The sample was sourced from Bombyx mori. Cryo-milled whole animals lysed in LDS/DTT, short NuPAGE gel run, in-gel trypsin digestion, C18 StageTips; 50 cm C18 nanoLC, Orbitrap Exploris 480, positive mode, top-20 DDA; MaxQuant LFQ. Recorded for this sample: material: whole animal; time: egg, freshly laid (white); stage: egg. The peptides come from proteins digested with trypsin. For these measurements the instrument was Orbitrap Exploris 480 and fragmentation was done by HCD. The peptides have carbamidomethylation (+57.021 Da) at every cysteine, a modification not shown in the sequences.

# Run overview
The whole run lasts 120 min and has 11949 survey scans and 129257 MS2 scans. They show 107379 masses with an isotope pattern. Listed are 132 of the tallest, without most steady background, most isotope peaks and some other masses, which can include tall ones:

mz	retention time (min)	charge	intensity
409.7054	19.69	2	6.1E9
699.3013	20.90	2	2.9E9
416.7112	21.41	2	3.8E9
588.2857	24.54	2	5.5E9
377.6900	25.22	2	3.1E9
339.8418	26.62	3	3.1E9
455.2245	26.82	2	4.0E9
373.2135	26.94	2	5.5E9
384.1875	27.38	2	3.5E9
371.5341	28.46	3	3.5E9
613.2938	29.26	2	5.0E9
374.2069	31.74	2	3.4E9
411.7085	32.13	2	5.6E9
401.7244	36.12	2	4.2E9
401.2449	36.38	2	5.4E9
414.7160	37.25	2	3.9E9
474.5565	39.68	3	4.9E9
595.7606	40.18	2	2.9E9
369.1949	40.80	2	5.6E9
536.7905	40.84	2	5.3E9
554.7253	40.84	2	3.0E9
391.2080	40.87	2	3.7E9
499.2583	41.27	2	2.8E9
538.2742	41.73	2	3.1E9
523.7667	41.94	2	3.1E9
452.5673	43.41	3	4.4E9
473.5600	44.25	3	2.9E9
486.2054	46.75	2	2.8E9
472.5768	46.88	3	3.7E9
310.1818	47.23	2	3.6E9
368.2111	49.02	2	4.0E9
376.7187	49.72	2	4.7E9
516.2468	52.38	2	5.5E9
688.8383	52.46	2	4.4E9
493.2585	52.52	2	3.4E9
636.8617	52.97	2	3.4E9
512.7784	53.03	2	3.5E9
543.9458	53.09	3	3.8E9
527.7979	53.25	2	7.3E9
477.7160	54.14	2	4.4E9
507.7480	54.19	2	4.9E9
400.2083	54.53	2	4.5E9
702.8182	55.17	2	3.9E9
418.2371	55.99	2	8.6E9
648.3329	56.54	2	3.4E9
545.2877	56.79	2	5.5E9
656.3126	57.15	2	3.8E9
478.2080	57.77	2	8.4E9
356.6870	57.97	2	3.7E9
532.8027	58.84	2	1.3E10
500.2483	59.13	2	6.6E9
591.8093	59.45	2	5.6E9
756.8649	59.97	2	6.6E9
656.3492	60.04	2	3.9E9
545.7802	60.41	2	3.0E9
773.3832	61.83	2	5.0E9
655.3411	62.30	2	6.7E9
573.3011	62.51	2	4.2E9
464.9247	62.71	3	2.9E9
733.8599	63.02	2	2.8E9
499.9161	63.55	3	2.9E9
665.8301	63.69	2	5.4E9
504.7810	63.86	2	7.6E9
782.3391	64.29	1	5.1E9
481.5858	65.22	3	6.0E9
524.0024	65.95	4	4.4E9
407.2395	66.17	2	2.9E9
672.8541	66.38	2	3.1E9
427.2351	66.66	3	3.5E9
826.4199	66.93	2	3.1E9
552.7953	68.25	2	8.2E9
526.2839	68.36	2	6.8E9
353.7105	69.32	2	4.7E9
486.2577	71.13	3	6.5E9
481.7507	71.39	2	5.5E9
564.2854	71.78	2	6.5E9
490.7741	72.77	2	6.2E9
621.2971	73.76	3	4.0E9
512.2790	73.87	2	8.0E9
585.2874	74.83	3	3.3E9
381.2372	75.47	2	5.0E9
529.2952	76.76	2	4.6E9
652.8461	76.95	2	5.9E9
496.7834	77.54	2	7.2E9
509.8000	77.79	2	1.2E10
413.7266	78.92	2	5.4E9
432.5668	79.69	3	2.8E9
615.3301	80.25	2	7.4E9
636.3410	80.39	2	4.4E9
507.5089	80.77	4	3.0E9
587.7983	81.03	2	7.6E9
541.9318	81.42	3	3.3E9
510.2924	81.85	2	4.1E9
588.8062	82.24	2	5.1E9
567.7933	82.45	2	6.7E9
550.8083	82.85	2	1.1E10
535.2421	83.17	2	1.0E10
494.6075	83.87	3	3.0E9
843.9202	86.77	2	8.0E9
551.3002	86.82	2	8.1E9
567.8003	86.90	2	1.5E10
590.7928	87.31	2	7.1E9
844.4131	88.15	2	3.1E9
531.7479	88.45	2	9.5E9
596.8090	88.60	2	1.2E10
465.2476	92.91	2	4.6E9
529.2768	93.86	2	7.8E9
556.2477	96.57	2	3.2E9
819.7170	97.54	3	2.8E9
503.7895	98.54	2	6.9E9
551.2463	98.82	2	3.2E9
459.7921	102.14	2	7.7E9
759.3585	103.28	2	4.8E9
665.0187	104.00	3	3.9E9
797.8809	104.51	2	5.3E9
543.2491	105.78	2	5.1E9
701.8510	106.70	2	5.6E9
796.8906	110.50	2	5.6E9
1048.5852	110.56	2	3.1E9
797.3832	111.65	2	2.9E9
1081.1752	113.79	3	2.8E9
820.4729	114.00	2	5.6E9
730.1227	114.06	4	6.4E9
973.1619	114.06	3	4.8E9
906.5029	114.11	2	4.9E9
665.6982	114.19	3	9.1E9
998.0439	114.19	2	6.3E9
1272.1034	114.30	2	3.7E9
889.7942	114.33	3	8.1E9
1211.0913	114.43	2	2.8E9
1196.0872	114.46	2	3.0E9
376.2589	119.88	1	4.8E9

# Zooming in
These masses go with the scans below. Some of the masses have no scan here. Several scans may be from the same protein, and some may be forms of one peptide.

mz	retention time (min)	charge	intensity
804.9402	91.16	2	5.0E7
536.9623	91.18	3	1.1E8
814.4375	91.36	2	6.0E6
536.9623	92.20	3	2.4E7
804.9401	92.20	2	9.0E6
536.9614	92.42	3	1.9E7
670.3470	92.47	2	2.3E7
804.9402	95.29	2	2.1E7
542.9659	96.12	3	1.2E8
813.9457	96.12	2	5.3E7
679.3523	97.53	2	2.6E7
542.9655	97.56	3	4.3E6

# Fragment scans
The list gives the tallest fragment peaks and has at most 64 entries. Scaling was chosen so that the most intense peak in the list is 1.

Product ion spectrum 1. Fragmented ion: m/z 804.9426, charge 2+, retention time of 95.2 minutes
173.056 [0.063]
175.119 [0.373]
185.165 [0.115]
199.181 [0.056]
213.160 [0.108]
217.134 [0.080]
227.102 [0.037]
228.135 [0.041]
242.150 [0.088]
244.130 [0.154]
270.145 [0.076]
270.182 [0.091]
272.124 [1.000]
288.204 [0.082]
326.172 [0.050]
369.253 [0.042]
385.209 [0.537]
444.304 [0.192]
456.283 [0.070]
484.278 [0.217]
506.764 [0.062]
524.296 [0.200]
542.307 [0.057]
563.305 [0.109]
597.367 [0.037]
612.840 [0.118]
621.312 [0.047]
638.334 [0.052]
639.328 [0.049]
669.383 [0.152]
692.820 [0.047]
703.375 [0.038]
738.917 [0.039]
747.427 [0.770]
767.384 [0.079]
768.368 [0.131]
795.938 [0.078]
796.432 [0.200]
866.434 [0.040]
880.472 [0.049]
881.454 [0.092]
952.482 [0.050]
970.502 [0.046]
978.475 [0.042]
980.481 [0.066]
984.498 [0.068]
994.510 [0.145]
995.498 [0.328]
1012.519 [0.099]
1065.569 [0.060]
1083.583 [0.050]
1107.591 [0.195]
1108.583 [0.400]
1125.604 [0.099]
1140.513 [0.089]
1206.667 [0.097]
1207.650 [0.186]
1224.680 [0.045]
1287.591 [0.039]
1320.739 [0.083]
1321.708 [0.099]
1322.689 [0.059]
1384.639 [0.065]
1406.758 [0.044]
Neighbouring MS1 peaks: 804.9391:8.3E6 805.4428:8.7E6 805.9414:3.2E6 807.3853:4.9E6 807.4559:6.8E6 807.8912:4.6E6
Possible peptides:
- DGVLVINIEDD[-18.0106]RIR | 50%
- DGVLVINIED[-18.0106]DRIR | 35%
Protein: Vitellogenin (VG, Q27309)
Ion assignments, assuming the first: 272.124: b3; 747.427: y13²⁺; 385.209: b4; 1108.583: y9-NH3; 175.119: y1; 995.498: y8-NH3; 484.278: b5; 796.432: precursor-NH3²⁺; 524.296: y4-NH3; 1107.591: y9-H2O; 444.304: y3; 1207.650: y10-NH3; 244.130: a3; 669.383: y11²⁺; 994.510: y8-H2O; 768.368: y6-NH3; 612.840: y10²⁺; 185.165: int VL-CO; 563.305: y9²⁺; 213.160: int VL; 1012.519: y8; 1125.604: y9; 1206.667: y10-H2O; 881.454: y7-NH3; 270.182: int GVL; 1320.739: y11-NH3; 288.204: y2; 767.384: y6-H2O; 795.938: precursor-H2O²⁺; 456.283: a5; 173.056: b2; 506.764: y8²⁺; 638.334: y5-H2O; 880.472: y7-H2O; 639.328: y5-NH3; 1224.680: y10; 369.253: int GVLV; 228.135: int IN; 738.917: y13-NH3²⁺; 597.367: b6

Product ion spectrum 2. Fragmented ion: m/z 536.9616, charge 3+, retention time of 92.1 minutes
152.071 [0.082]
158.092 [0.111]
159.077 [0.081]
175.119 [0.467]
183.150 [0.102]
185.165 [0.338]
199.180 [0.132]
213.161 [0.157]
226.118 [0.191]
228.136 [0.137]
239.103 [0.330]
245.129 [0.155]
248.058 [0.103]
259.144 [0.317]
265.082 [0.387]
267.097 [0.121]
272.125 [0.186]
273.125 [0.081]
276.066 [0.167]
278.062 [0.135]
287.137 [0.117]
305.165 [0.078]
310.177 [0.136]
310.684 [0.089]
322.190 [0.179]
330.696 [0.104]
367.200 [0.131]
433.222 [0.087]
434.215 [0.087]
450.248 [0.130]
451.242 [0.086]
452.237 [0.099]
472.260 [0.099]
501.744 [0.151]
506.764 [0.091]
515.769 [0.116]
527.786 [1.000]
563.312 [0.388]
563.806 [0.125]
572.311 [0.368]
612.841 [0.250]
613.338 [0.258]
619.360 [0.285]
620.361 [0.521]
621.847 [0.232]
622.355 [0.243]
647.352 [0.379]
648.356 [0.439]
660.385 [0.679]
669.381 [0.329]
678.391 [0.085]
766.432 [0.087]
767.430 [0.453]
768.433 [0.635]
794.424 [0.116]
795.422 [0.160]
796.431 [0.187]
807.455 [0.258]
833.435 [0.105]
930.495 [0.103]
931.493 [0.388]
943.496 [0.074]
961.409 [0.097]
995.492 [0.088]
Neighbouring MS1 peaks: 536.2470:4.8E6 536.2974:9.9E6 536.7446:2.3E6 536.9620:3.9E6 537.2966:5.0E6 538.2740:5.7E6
Possible peptides: unknown

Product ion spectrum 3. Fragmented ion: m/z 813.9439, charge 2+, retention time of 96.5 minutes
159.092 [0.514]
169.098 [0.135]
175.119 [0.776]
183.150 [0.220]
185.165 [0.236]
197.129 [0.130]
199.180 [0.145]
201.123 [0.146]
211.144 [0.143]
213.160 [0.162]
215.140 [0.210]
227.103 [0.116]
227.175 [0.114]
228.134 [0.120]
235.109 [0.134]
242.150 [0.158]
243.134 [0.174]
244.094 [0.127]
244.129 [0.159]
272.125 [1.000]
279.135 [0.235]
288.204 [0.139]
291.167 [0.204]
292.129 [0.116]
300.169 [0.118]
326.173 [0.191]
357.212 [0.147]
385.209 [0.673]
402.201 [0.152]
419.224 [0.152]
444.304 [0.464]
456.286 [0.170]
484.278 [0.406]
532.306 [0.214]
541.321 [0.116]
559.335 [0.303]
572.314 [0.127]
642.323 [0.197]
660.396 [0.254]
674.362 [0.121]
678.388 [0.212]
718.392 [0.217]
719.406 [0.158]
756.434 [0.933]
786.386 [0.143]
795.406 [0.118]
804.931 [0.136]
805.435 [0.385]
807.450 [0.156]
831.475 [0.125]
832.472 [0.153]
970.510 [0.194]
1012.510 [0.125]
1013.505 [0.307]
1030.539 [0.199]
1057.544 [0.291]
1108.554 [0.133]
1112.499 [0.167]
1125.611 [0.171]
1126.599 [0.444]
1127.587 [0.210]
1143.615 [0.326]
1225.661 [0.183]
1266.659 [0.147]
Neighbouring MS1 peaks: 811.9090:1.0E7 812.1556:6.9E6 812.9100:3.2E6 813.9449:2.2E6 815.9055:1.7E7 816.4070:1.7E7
Possible peptides:
- DGVLVINIEDDRIR | 99%
Protein: Vitellogenin (VG, Q27309)
Ion assignments: 272.125: b3; 756.434: y13²⁺; 175.119: y1; 385.209: b4; 444.304: y3; 484.278: b5; 805.435: precursor-NH3²⁺; 1143.615: y9; 1013.505: y8-NH3; 559.335: y4; 185.165: int VL-CO; 678.388: y11²⁺; 215.140: int IE-CO; 1030.539: y8; 1225.661: y10-NH3; 243.134: int IE; 1125.611: y9-H2O; 456.286: a5; 213.160: int VL; 244.129: a3; 719.406: y12-NH3²⁺; 357.212: a4; 288.204: y2; 572.314: y9²⁺; 674.362: y5; 228.134: int IN; 541.321: y4-H2O

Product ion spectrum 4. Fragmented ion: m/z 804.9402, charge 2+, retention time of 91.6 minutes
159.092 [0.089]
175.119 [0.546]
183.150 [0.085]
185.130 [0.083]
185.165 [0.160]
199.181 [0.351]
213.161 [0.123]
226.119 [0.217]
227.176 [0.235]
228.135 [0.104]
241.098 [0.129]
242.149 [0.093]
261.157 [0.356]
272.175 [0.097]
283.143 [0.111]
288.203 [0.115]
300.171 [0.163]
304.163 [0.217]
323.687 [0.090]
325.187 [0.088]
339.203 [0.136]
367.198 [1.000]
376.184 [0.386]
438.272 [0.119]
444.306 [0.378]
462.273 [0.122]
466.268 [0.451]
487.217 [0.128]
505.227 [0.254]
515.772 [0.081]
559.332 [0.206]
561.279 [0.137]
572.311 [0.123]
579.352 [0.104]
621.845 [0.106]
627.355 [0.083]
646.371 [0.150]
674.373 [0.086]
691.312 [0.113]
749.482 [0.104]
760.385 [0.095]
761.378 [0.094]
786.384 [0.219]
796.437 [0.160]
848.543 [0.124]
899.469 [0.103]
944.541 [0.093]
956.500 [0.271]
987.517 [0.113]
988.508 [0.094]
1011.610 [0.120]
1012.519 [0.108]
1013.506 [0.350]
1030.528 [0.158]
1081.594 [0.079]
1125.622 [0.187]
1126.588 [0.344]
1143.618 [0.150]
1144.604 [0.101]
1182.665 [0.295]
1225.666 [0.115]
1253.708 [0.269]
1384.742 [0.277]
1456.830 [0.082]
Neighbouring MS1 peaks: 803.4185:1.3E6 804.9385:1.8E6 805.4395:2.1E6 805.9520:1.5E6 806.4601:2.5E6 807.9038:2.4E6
Against scan 3, the neutral mass is about 18.01 Da lighter. Recurring here: that scan's y1, y2, y3, y4, y8, y9 and y9²⁺. Moved by the same mass: that scan's b4 to 367.198, b5 to 466.268.
Possible peptides:
- D[-18.0106]GVLVINIEDDRIR | 85%
Protein: Vitellogenin (VG, Q27309)
Ion assignments: 367.198: b4; 175.119: y1; 466.268: b5; 444.306: y3; 1013.506: y8-NH3; 1126.588: y9-NH3; 786.384: y6-NH3; 226.119: a3; 559.332: y4; 185.165: int VL-CO; 1030.528: y8; 1143.618: y9; 339.203: a4; 572.311: y9²⁺; 213.161: int VL; 438.272: a5; 288.203: y2; 1225.666: y10-NH3; 1012.519: y8-H2O; 621.845: y10²⁺; 579.352: b6; 228.135: int IN; 899.469: y7-NH3; 515.772: y8²⁺

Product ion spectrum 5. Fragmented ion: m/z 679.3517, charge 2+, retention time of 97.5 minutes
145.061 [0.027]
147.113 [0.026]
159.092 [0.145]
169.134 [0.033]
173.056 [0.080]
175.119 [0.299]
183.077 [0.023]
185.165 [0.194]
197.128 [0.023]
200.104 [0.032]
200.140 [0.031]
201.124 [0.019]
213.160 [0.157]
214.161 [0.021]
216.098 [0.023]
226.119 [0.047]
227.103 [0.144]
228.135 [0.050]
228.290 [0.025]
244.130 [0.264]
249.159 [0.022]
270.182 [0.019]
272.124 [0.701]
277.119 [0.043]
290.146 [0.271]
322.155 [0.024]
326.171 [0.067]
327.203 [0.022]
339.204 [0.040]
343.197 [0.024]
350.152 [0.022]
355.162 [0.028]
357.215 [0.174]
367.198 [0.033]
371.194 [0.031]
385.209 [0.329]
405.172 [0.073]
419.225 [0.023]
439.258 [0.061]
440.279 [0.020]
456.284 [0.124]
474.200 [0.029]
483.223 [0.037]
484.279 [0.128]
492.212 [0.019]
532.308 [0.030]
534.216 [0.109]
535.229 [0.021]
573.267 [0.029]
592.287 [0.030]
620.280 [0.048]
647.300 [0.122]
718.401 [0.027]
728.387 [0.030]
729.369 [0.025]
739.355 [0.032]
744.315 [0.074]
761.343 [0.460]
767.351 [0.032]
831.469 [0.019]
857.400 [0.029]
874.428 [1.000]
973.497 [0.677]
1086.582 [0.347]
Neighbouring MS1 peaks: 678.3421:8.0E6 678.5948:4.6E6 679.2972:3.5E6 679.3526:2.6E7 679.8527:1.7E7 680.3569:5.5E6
Relative to scan 3, this peptide measures about 269.18 Da lighter. Shared peaks include scan 3's b3, b4, b5 and y1. Shifted by that mass: that scan's y4 to 290.146 (y2 here), y5 to 405.172 (y3 here), y8 to 761.343 (y6 here), y9 to 874.428 (y7 here).
Possible peptides:
- DGVLVINIEDDR | 99%
Protein: Vitellogenin (VG, Q27309)
Ion assignments: 874.428: y7; 272.124: b3; 973.497: y8; 761.343: y6; 1086.582: y9; 385.209: b4; 175.119: y1; 290.146: y2; 244.130: a3; 185.165: int VL-CO; 357.215: a4; 213.160: int VL; 484.279: b5; 456.284: a5; 647.300: y5; 534.216: y4; 173.056: b2; 744.315: y6-NH3; 405.172: y3; 228.135: int IN; 367.198: b4-H2O; 200.140: int IN-CO; 857.400: y7-NH3; 145.061: a2; 327.203: int VIN; 214.161: int VL M+1; 270.182: int GVL

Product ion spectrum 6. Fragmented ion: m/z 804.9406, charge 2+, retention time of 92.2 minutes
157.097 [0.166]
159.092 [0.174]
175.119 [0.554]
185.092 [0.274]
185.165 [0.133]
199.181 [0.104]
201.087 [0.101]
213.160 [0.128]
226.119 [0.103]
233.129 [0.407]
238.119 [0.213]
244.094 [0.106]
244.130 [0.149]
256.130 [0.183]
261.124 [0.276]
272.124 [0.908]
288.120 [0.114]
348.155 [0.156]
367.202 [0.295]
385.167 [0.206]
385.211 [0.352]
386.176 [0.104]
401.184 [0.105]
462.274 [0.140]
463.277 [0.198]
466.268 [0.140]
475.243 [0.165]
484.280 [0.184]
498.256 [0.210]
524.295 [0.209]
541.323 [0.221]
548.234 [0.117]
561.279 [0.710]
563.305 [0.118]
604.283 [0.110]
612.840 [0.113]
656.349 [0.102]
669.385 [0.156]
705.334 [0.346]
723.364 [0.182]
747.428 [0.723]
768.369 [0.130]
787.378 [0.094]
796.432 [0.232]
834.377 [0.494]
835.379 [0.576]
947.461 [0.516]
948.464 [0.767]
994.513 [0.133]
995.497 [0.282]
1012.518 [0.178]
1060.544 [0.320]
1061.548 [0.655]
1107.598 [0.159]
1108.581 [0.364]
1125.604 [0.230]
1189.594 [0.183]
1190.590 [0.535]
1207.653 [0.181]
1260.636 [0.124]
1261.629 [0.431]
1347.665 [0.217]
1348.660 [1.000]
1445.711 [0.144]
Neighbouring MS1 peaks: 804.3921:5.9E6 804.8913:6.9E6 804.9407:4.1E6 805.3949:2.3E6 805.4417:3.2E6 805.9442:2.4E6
Against scan 3, this peptide measures about 18.01 Da lighter. The peaks in common include scan 3's b3, b4, b5 and y1. Shifted by that mass, divided by the ion's charge: that scan's y4 to 541.323, y5 to 656.349, y8 to 1012.518, y9 to 1125.604, y9²⁺ to 563.305.
Possible peptides:
- DGVLVINIEDD[-18.0106]RIR | 85%
Protein: Vitellogenin (VG, Q27309)
Ion assignments: 272.124: b3; 747.428: y13²⁺; 175.119: y1; 1108.581: y9-NH3; 385.211: b4; 367.202: b4-H2O; 995.497: y8-NH3; 796.432: precursor-NH3²⁺; 1125.604: y9; 541.323: y4; 498.256: y8-NH3²⁺; 524.295: y4-NH3; 484.280: b5; 1207.653: y10-NH3; 1012.518: y8; 1107.598: y9-H2O; 669.385: y11²⁺; 244.130: a3; 466.268: b5-H2O; 994.513: y8-H2O; 768.369: y6-NH3; 563.305: y9²⁺; 612.840: y10²⁺; 656.349: y5

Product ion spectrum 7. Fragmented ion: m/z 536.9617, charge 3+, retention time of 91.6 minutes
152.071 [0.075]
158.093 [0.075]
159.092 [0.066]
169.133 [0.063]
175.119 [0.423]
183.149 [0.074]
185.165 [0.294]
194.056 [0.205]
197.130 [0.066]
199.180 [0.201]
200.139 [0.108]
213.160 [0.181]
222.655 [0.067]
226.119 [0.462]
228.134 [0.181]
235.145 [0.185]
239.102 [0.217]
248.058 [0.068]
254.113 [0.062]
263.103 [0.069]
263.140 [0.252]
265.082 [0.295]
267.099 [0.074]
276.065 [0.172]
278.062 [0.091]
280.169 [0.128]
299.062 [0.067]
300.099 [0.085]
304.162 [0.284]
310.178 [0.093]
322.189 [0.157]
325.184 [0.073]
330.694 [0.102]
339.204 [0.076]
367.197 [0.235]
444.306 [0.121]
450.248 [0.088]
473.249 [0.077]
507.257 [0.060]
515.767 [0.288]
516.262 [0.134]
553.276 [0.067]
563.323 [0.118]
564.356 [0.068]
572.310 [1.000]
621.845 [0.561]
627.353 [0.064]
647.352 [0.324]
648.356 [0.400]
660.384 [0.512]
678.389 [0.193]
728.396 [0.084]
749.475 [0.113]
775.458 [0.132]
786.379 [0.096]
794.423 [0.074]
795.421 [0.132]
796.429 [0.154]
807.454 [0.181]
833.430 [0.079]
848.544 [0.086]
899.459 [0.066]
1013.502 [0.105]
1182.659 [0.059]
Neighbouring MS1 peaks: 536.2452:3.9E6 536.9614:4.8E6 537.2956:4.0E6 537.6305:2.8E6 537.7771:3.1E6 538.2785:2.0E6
Same neutral mass as scan 4, in a different charge state and at about the same time. Recurring here: scan 4's b4, y1, y3, y8²⁺, y9²⁺ and y10²⁺.
Possible peptides:
- D[-18.0106]GVLVINIEDDRIR | 85%
Protein: Vitellogenin (VG, Q27309)
Ion assignments: 572.310: y9²⁺; 621.845: y10²⁺; 226.119: a3; 175.119: y1; 515.767: y8²⁺; 367.197: b4; 678.389: y11²⁺; 280.169: y4²⁺; 444.306: y3; 1013.502: y8-NH3; 786.379: y6-NH3; 339.204: a4; 158.093: y1-NH3; 222.655: y3²⁺; 899.459: y7-NH3; 254.113: b3; 507.257: y8-NH3²⁺

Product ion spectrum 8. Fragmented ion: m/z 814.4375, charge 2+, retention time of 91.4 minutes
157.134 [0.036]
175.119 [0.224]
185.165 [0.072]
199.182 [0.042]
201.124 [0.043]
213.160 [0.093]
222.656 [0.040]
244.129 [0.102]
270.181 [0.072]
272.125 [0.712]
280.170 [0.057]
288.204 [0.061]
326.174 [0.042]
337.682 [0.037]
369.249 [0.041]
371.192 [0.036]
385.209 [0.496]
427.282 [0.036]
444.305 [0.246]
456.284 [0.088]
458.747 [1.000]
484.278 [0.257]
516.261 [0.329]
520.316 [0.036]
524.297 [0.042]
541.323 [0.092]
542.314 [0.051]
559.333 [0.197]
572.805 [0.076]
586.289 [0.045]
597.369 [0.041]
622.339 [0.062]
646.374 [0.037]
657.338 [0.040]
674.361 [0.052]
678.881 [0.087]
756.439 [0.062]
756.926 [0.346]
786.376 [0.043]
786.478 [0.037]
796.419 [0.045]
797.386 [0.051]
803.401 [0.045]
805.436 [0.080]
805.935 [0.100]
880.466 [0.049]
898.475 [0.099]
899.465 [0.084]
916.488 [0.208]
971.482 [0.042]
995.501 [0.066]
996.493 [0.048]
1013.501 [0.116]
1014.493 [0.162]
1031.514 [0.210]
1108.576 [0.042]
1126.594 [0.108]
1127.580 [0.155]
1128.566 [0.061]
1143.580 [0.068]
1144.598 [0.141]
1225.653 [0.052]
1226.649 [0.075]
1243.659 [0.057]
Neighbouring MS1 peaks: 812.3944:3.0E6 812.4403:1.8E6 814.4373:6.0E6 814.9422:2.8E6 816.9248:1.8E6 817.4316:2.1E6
Compared with scan 3, this peptide measures about 0.99 Da heavier. The peaks in common include scan 3's b3, b4, b5, y1, y2, y3, y4 and y5. Moved by the same mass, divided by the ion's charge: scan 3's y8 to 1031.514, y9 to 1144.598, y9²⁺ to 572.805, y11²⁺ to 678.881, y13²⁺ to 756.926.
Possible peptides:
- DGVLVIN[+0.9840]IEDDRIR | 99%
Protein: Vitellogenin (VG, Q27309)
Ion assignments: 458.747: y7²⁺; 272.125: b3; 385.209: b4; 756.926: y13²⁺; 516.261: y8²⁺; 484.278: b5; 444.305: y3; 175.119: y1; 1031.514: y8; 916.488: y7; 559.333: y4; 1014.493: y8-NH3; 1127.580: y9-NH3; 1144.598: y9; 1013.501: y8-H2O; 1126.594: y9-H2O; 244.129: a3; 805.935: precursor-H2O²⁺ M+1; 898.475: y7-H2O; 213.160: int VL; 541.323: y4-H2O; 456.284: a5; 678.881: y11²⁺; 899.465: y7-NH3; 805.436: precursor-H2O²⁺; 572.805: y9²⁺; 1226.649: y10-NH3; 185.165: int VL-CO; 270.181: int GVL; 622.339: y10²⁺; 288.204: y2; 1243.659: y10; 674.361: y5; 1225.653: y10-H2O; 803.401: y6; 786.376: y6-NH3; 597.369: b6; 369.249: int GVLV; 657.338: y5-NH3; 427.282: y3-NH3

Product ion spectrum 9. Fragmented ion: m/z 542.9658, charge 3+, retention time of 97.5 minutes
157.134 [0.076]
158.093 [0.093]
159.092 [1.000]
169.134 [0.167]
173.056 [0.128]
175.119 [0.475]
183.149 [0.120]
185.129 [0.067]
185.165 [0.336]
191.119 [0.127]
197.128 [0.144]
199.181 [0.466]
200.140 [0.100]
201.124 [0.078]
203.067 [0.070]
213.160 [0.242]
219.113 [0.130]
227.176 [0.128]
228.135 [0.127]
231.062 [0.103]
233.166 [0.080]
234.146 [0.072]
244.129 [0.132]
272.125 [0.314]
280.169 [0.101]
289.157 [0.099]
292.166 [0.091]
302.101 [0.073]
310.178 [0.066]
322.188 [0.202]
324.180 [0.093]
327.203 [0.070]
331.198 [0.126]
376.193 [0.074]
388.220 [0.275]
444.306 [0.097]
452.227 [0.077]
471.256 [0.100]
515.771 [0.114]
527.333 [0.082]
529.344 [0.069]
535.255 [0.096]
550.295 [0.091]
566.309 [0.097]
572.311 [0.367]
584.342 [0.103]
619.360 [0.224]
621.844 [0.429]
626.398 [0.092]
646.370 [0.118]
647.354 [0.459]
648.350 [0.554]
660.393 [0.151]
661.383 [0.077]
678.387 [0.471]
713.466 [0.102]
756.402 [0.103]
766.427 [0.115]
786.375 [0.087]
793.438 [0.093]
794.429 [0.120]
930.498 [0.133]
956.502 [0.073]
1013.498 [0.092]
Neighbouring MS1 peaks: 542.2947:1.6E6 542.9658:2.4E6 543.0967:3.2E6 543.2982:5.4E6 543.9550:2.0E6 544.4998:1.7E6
The same neutral mass as scan 3, in a different charge state. Shared peaks include that scan's b3, y1, y3, y9²⁺ and y11²⁺.
Possible peptides:
- DGVLVINIEDDRIR | 99%
Protein: Vitellogenin (VG, Q27309)
Ion assignments: 175.119: y1; 678.387: y11²⁺; 621.844: y10²⁺; 572.311: y9²⁺; 272.125: b3; 244.129: a3; 173.056: b2; 515.771: y8²⁺; 280.169: y4²⁺; 444.306: y3; 158.093: y1-NH3; 1013.498: y8-NH3; 786.375: y6-NH3; 327.203: int VIN

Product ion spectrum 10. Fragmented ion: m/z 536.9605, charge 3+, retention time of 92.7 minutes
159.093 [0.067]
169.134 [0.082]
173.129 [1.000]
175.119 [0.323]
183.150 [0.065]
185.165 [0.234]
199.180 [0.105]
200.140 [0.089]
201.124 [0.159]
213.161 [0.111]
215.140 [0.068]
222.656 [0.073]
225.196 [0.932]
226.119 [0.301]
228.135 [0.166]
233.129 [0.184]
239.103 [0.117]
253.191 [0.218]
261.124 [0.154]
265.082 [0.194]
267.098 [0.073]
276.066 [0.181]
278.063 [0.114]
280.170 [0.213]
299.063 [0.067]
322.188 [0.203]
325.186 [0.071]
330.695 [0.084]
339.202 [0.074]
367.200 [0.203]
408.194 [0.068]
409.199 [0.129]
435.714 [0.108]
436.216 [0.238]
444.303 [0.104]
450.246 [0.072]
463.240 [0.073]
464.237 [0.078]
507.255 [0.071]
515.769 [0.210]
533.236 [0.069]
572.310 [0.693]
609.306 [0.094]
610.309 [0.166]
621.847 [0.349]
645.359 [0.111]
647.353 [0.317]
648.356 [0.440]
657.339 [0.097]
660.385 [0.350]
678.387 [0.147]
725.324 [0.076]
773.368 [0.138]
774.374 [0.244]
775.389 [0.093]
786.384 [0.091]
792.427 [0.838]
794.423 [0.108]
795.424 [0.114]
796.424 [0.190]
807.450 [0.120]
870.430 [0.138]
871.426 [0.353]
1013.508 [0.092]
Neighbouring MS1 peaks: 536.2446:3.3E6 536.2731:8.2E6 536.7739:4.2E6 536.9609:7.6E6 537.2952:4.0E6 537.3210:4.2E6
The same precursor as scan 7. Recurring here: scan 7's y1, y3, y3²⁺, y4²⁺, y8²⁺, y9²⁺, y10²⁺ and y11²⁺.
Possible peptides:
- D[-18.0106]GVLVINIEDDRIR | 85%
Protein: Vitellogenin (VG, Q27309)
Ion assignments: 572.310: y9²⁺; 621.847: y10²⁺; 175.119: y1; 226.119: a3; 280.170: y4²⁺; 515.769: y8²⁺; 367.200: b4; 678.387: y11²⁺; 444.303: y3; 657.339: y5-NH3; 1013.508: y8-NH3; 339.202: a4; 222.656: y3²⁺; 507.255: y8-NH3²⁺

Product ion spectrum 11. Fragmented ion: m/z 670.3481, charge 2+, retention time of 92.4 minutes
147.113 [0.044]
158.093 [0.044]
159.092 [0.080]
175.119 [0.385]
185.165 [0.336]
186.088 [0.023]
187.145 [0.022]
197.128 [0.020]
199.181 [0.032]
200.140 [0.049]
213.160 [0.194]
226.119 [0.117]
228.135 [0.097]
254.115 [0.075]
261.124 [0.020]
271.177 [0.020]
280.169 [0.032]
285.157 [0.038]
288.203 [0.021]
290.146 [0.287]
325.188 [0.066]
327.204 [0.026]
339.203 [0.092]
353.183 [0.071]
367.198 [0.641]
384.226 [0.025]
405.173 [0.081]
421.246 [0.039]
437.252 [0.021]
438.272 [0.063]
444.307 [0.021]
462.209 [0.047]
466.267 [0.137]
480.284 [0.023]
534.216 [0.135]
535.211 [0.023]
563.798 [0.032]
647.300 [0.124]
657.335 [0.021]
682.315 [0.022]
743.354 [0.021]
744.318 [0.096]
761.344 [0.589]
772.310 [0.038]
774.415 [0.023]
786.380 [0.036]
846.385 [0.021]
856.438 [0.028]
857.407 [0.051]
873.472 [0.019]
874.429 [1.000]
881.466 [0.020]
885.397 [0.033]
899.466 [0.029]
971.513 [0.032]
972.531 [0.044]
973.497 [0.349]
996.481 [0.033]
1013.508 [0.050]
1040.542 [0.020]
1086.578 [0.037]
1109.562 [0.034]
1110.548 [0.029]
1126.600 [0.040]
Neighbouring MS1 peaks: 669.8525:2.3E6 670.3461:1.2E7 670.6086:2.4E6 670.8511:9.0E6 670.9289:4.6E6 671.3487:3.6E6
Relative to scan 5, this peptide measures about 18.01 Da lighter. Shared peaks include scan 5's y2, y3, y4, y5, y6, y7, y8 and y9. Shifted by that mass: scan 5's b3 to 254.115, b4 to 367.198, b5 to 466.267.
Possible peptides:
- D[-18.0106]GVLVINIEDDR | 85%
Protein: Vitellogenin (VG, Q27309)
Ion assignments: 874.429: y7; 367.198: b4; 761.344: y6; 175.119: y1; 973.497: y8; 185.165: int VL-CO; 290.146: y2; 213.160: int VL; 466.267: b5; 534.216: y4; 647.300: y5; 226.119: a3; 228.135: int IN; 744.318: y6-NH3; 339.203: a4; 405.173: y3; 254.115: b3; 438.272: a5; 857.407: y7-NH3; 200.140: int IN-CO; 158.093: y1-NH3; 1086.578: y9; 327.204: int VIN

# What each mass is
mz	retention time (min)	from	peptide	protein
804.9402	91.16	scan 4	D[-18.0106]GVLVINIEDDRIR	VG
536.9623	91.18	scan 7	D[-18.0106]GVLVINIEDDRIR	VG
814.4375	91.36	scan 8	DGVLVIN[+0.9840]IEDDRIR	VG
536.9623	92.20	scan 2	unknown	-
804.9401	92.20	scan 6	DGVLVINIEDD[-18.0106]RIR	VG
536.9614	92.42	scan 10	D[-18.0106]GVLVINIEDDRIR	VG
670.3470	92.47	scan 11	D[-18.0106]GVLVINIEDDR	VG
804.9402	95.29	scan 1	DGVLVINIEDD[-18.0106]RIR (site uncertain)	VG
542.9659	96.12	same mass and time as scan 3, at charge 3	DGVLVINIEDDRIR	VG
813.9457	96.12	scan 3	DGVLVINIEDDRIR	VG
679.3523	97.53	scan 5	DGVLVINIEDDR	VG
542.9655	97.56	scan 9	DGVLVINIEDDRIR	VG

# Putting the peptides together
- Scans 1, 3, 4, 5, 6, 7, 8, 9, 10 and 11: 2 peptides of Vitellogenin (VG, Q27309). These scans cover residues 1566-1579 of its 1782 residues.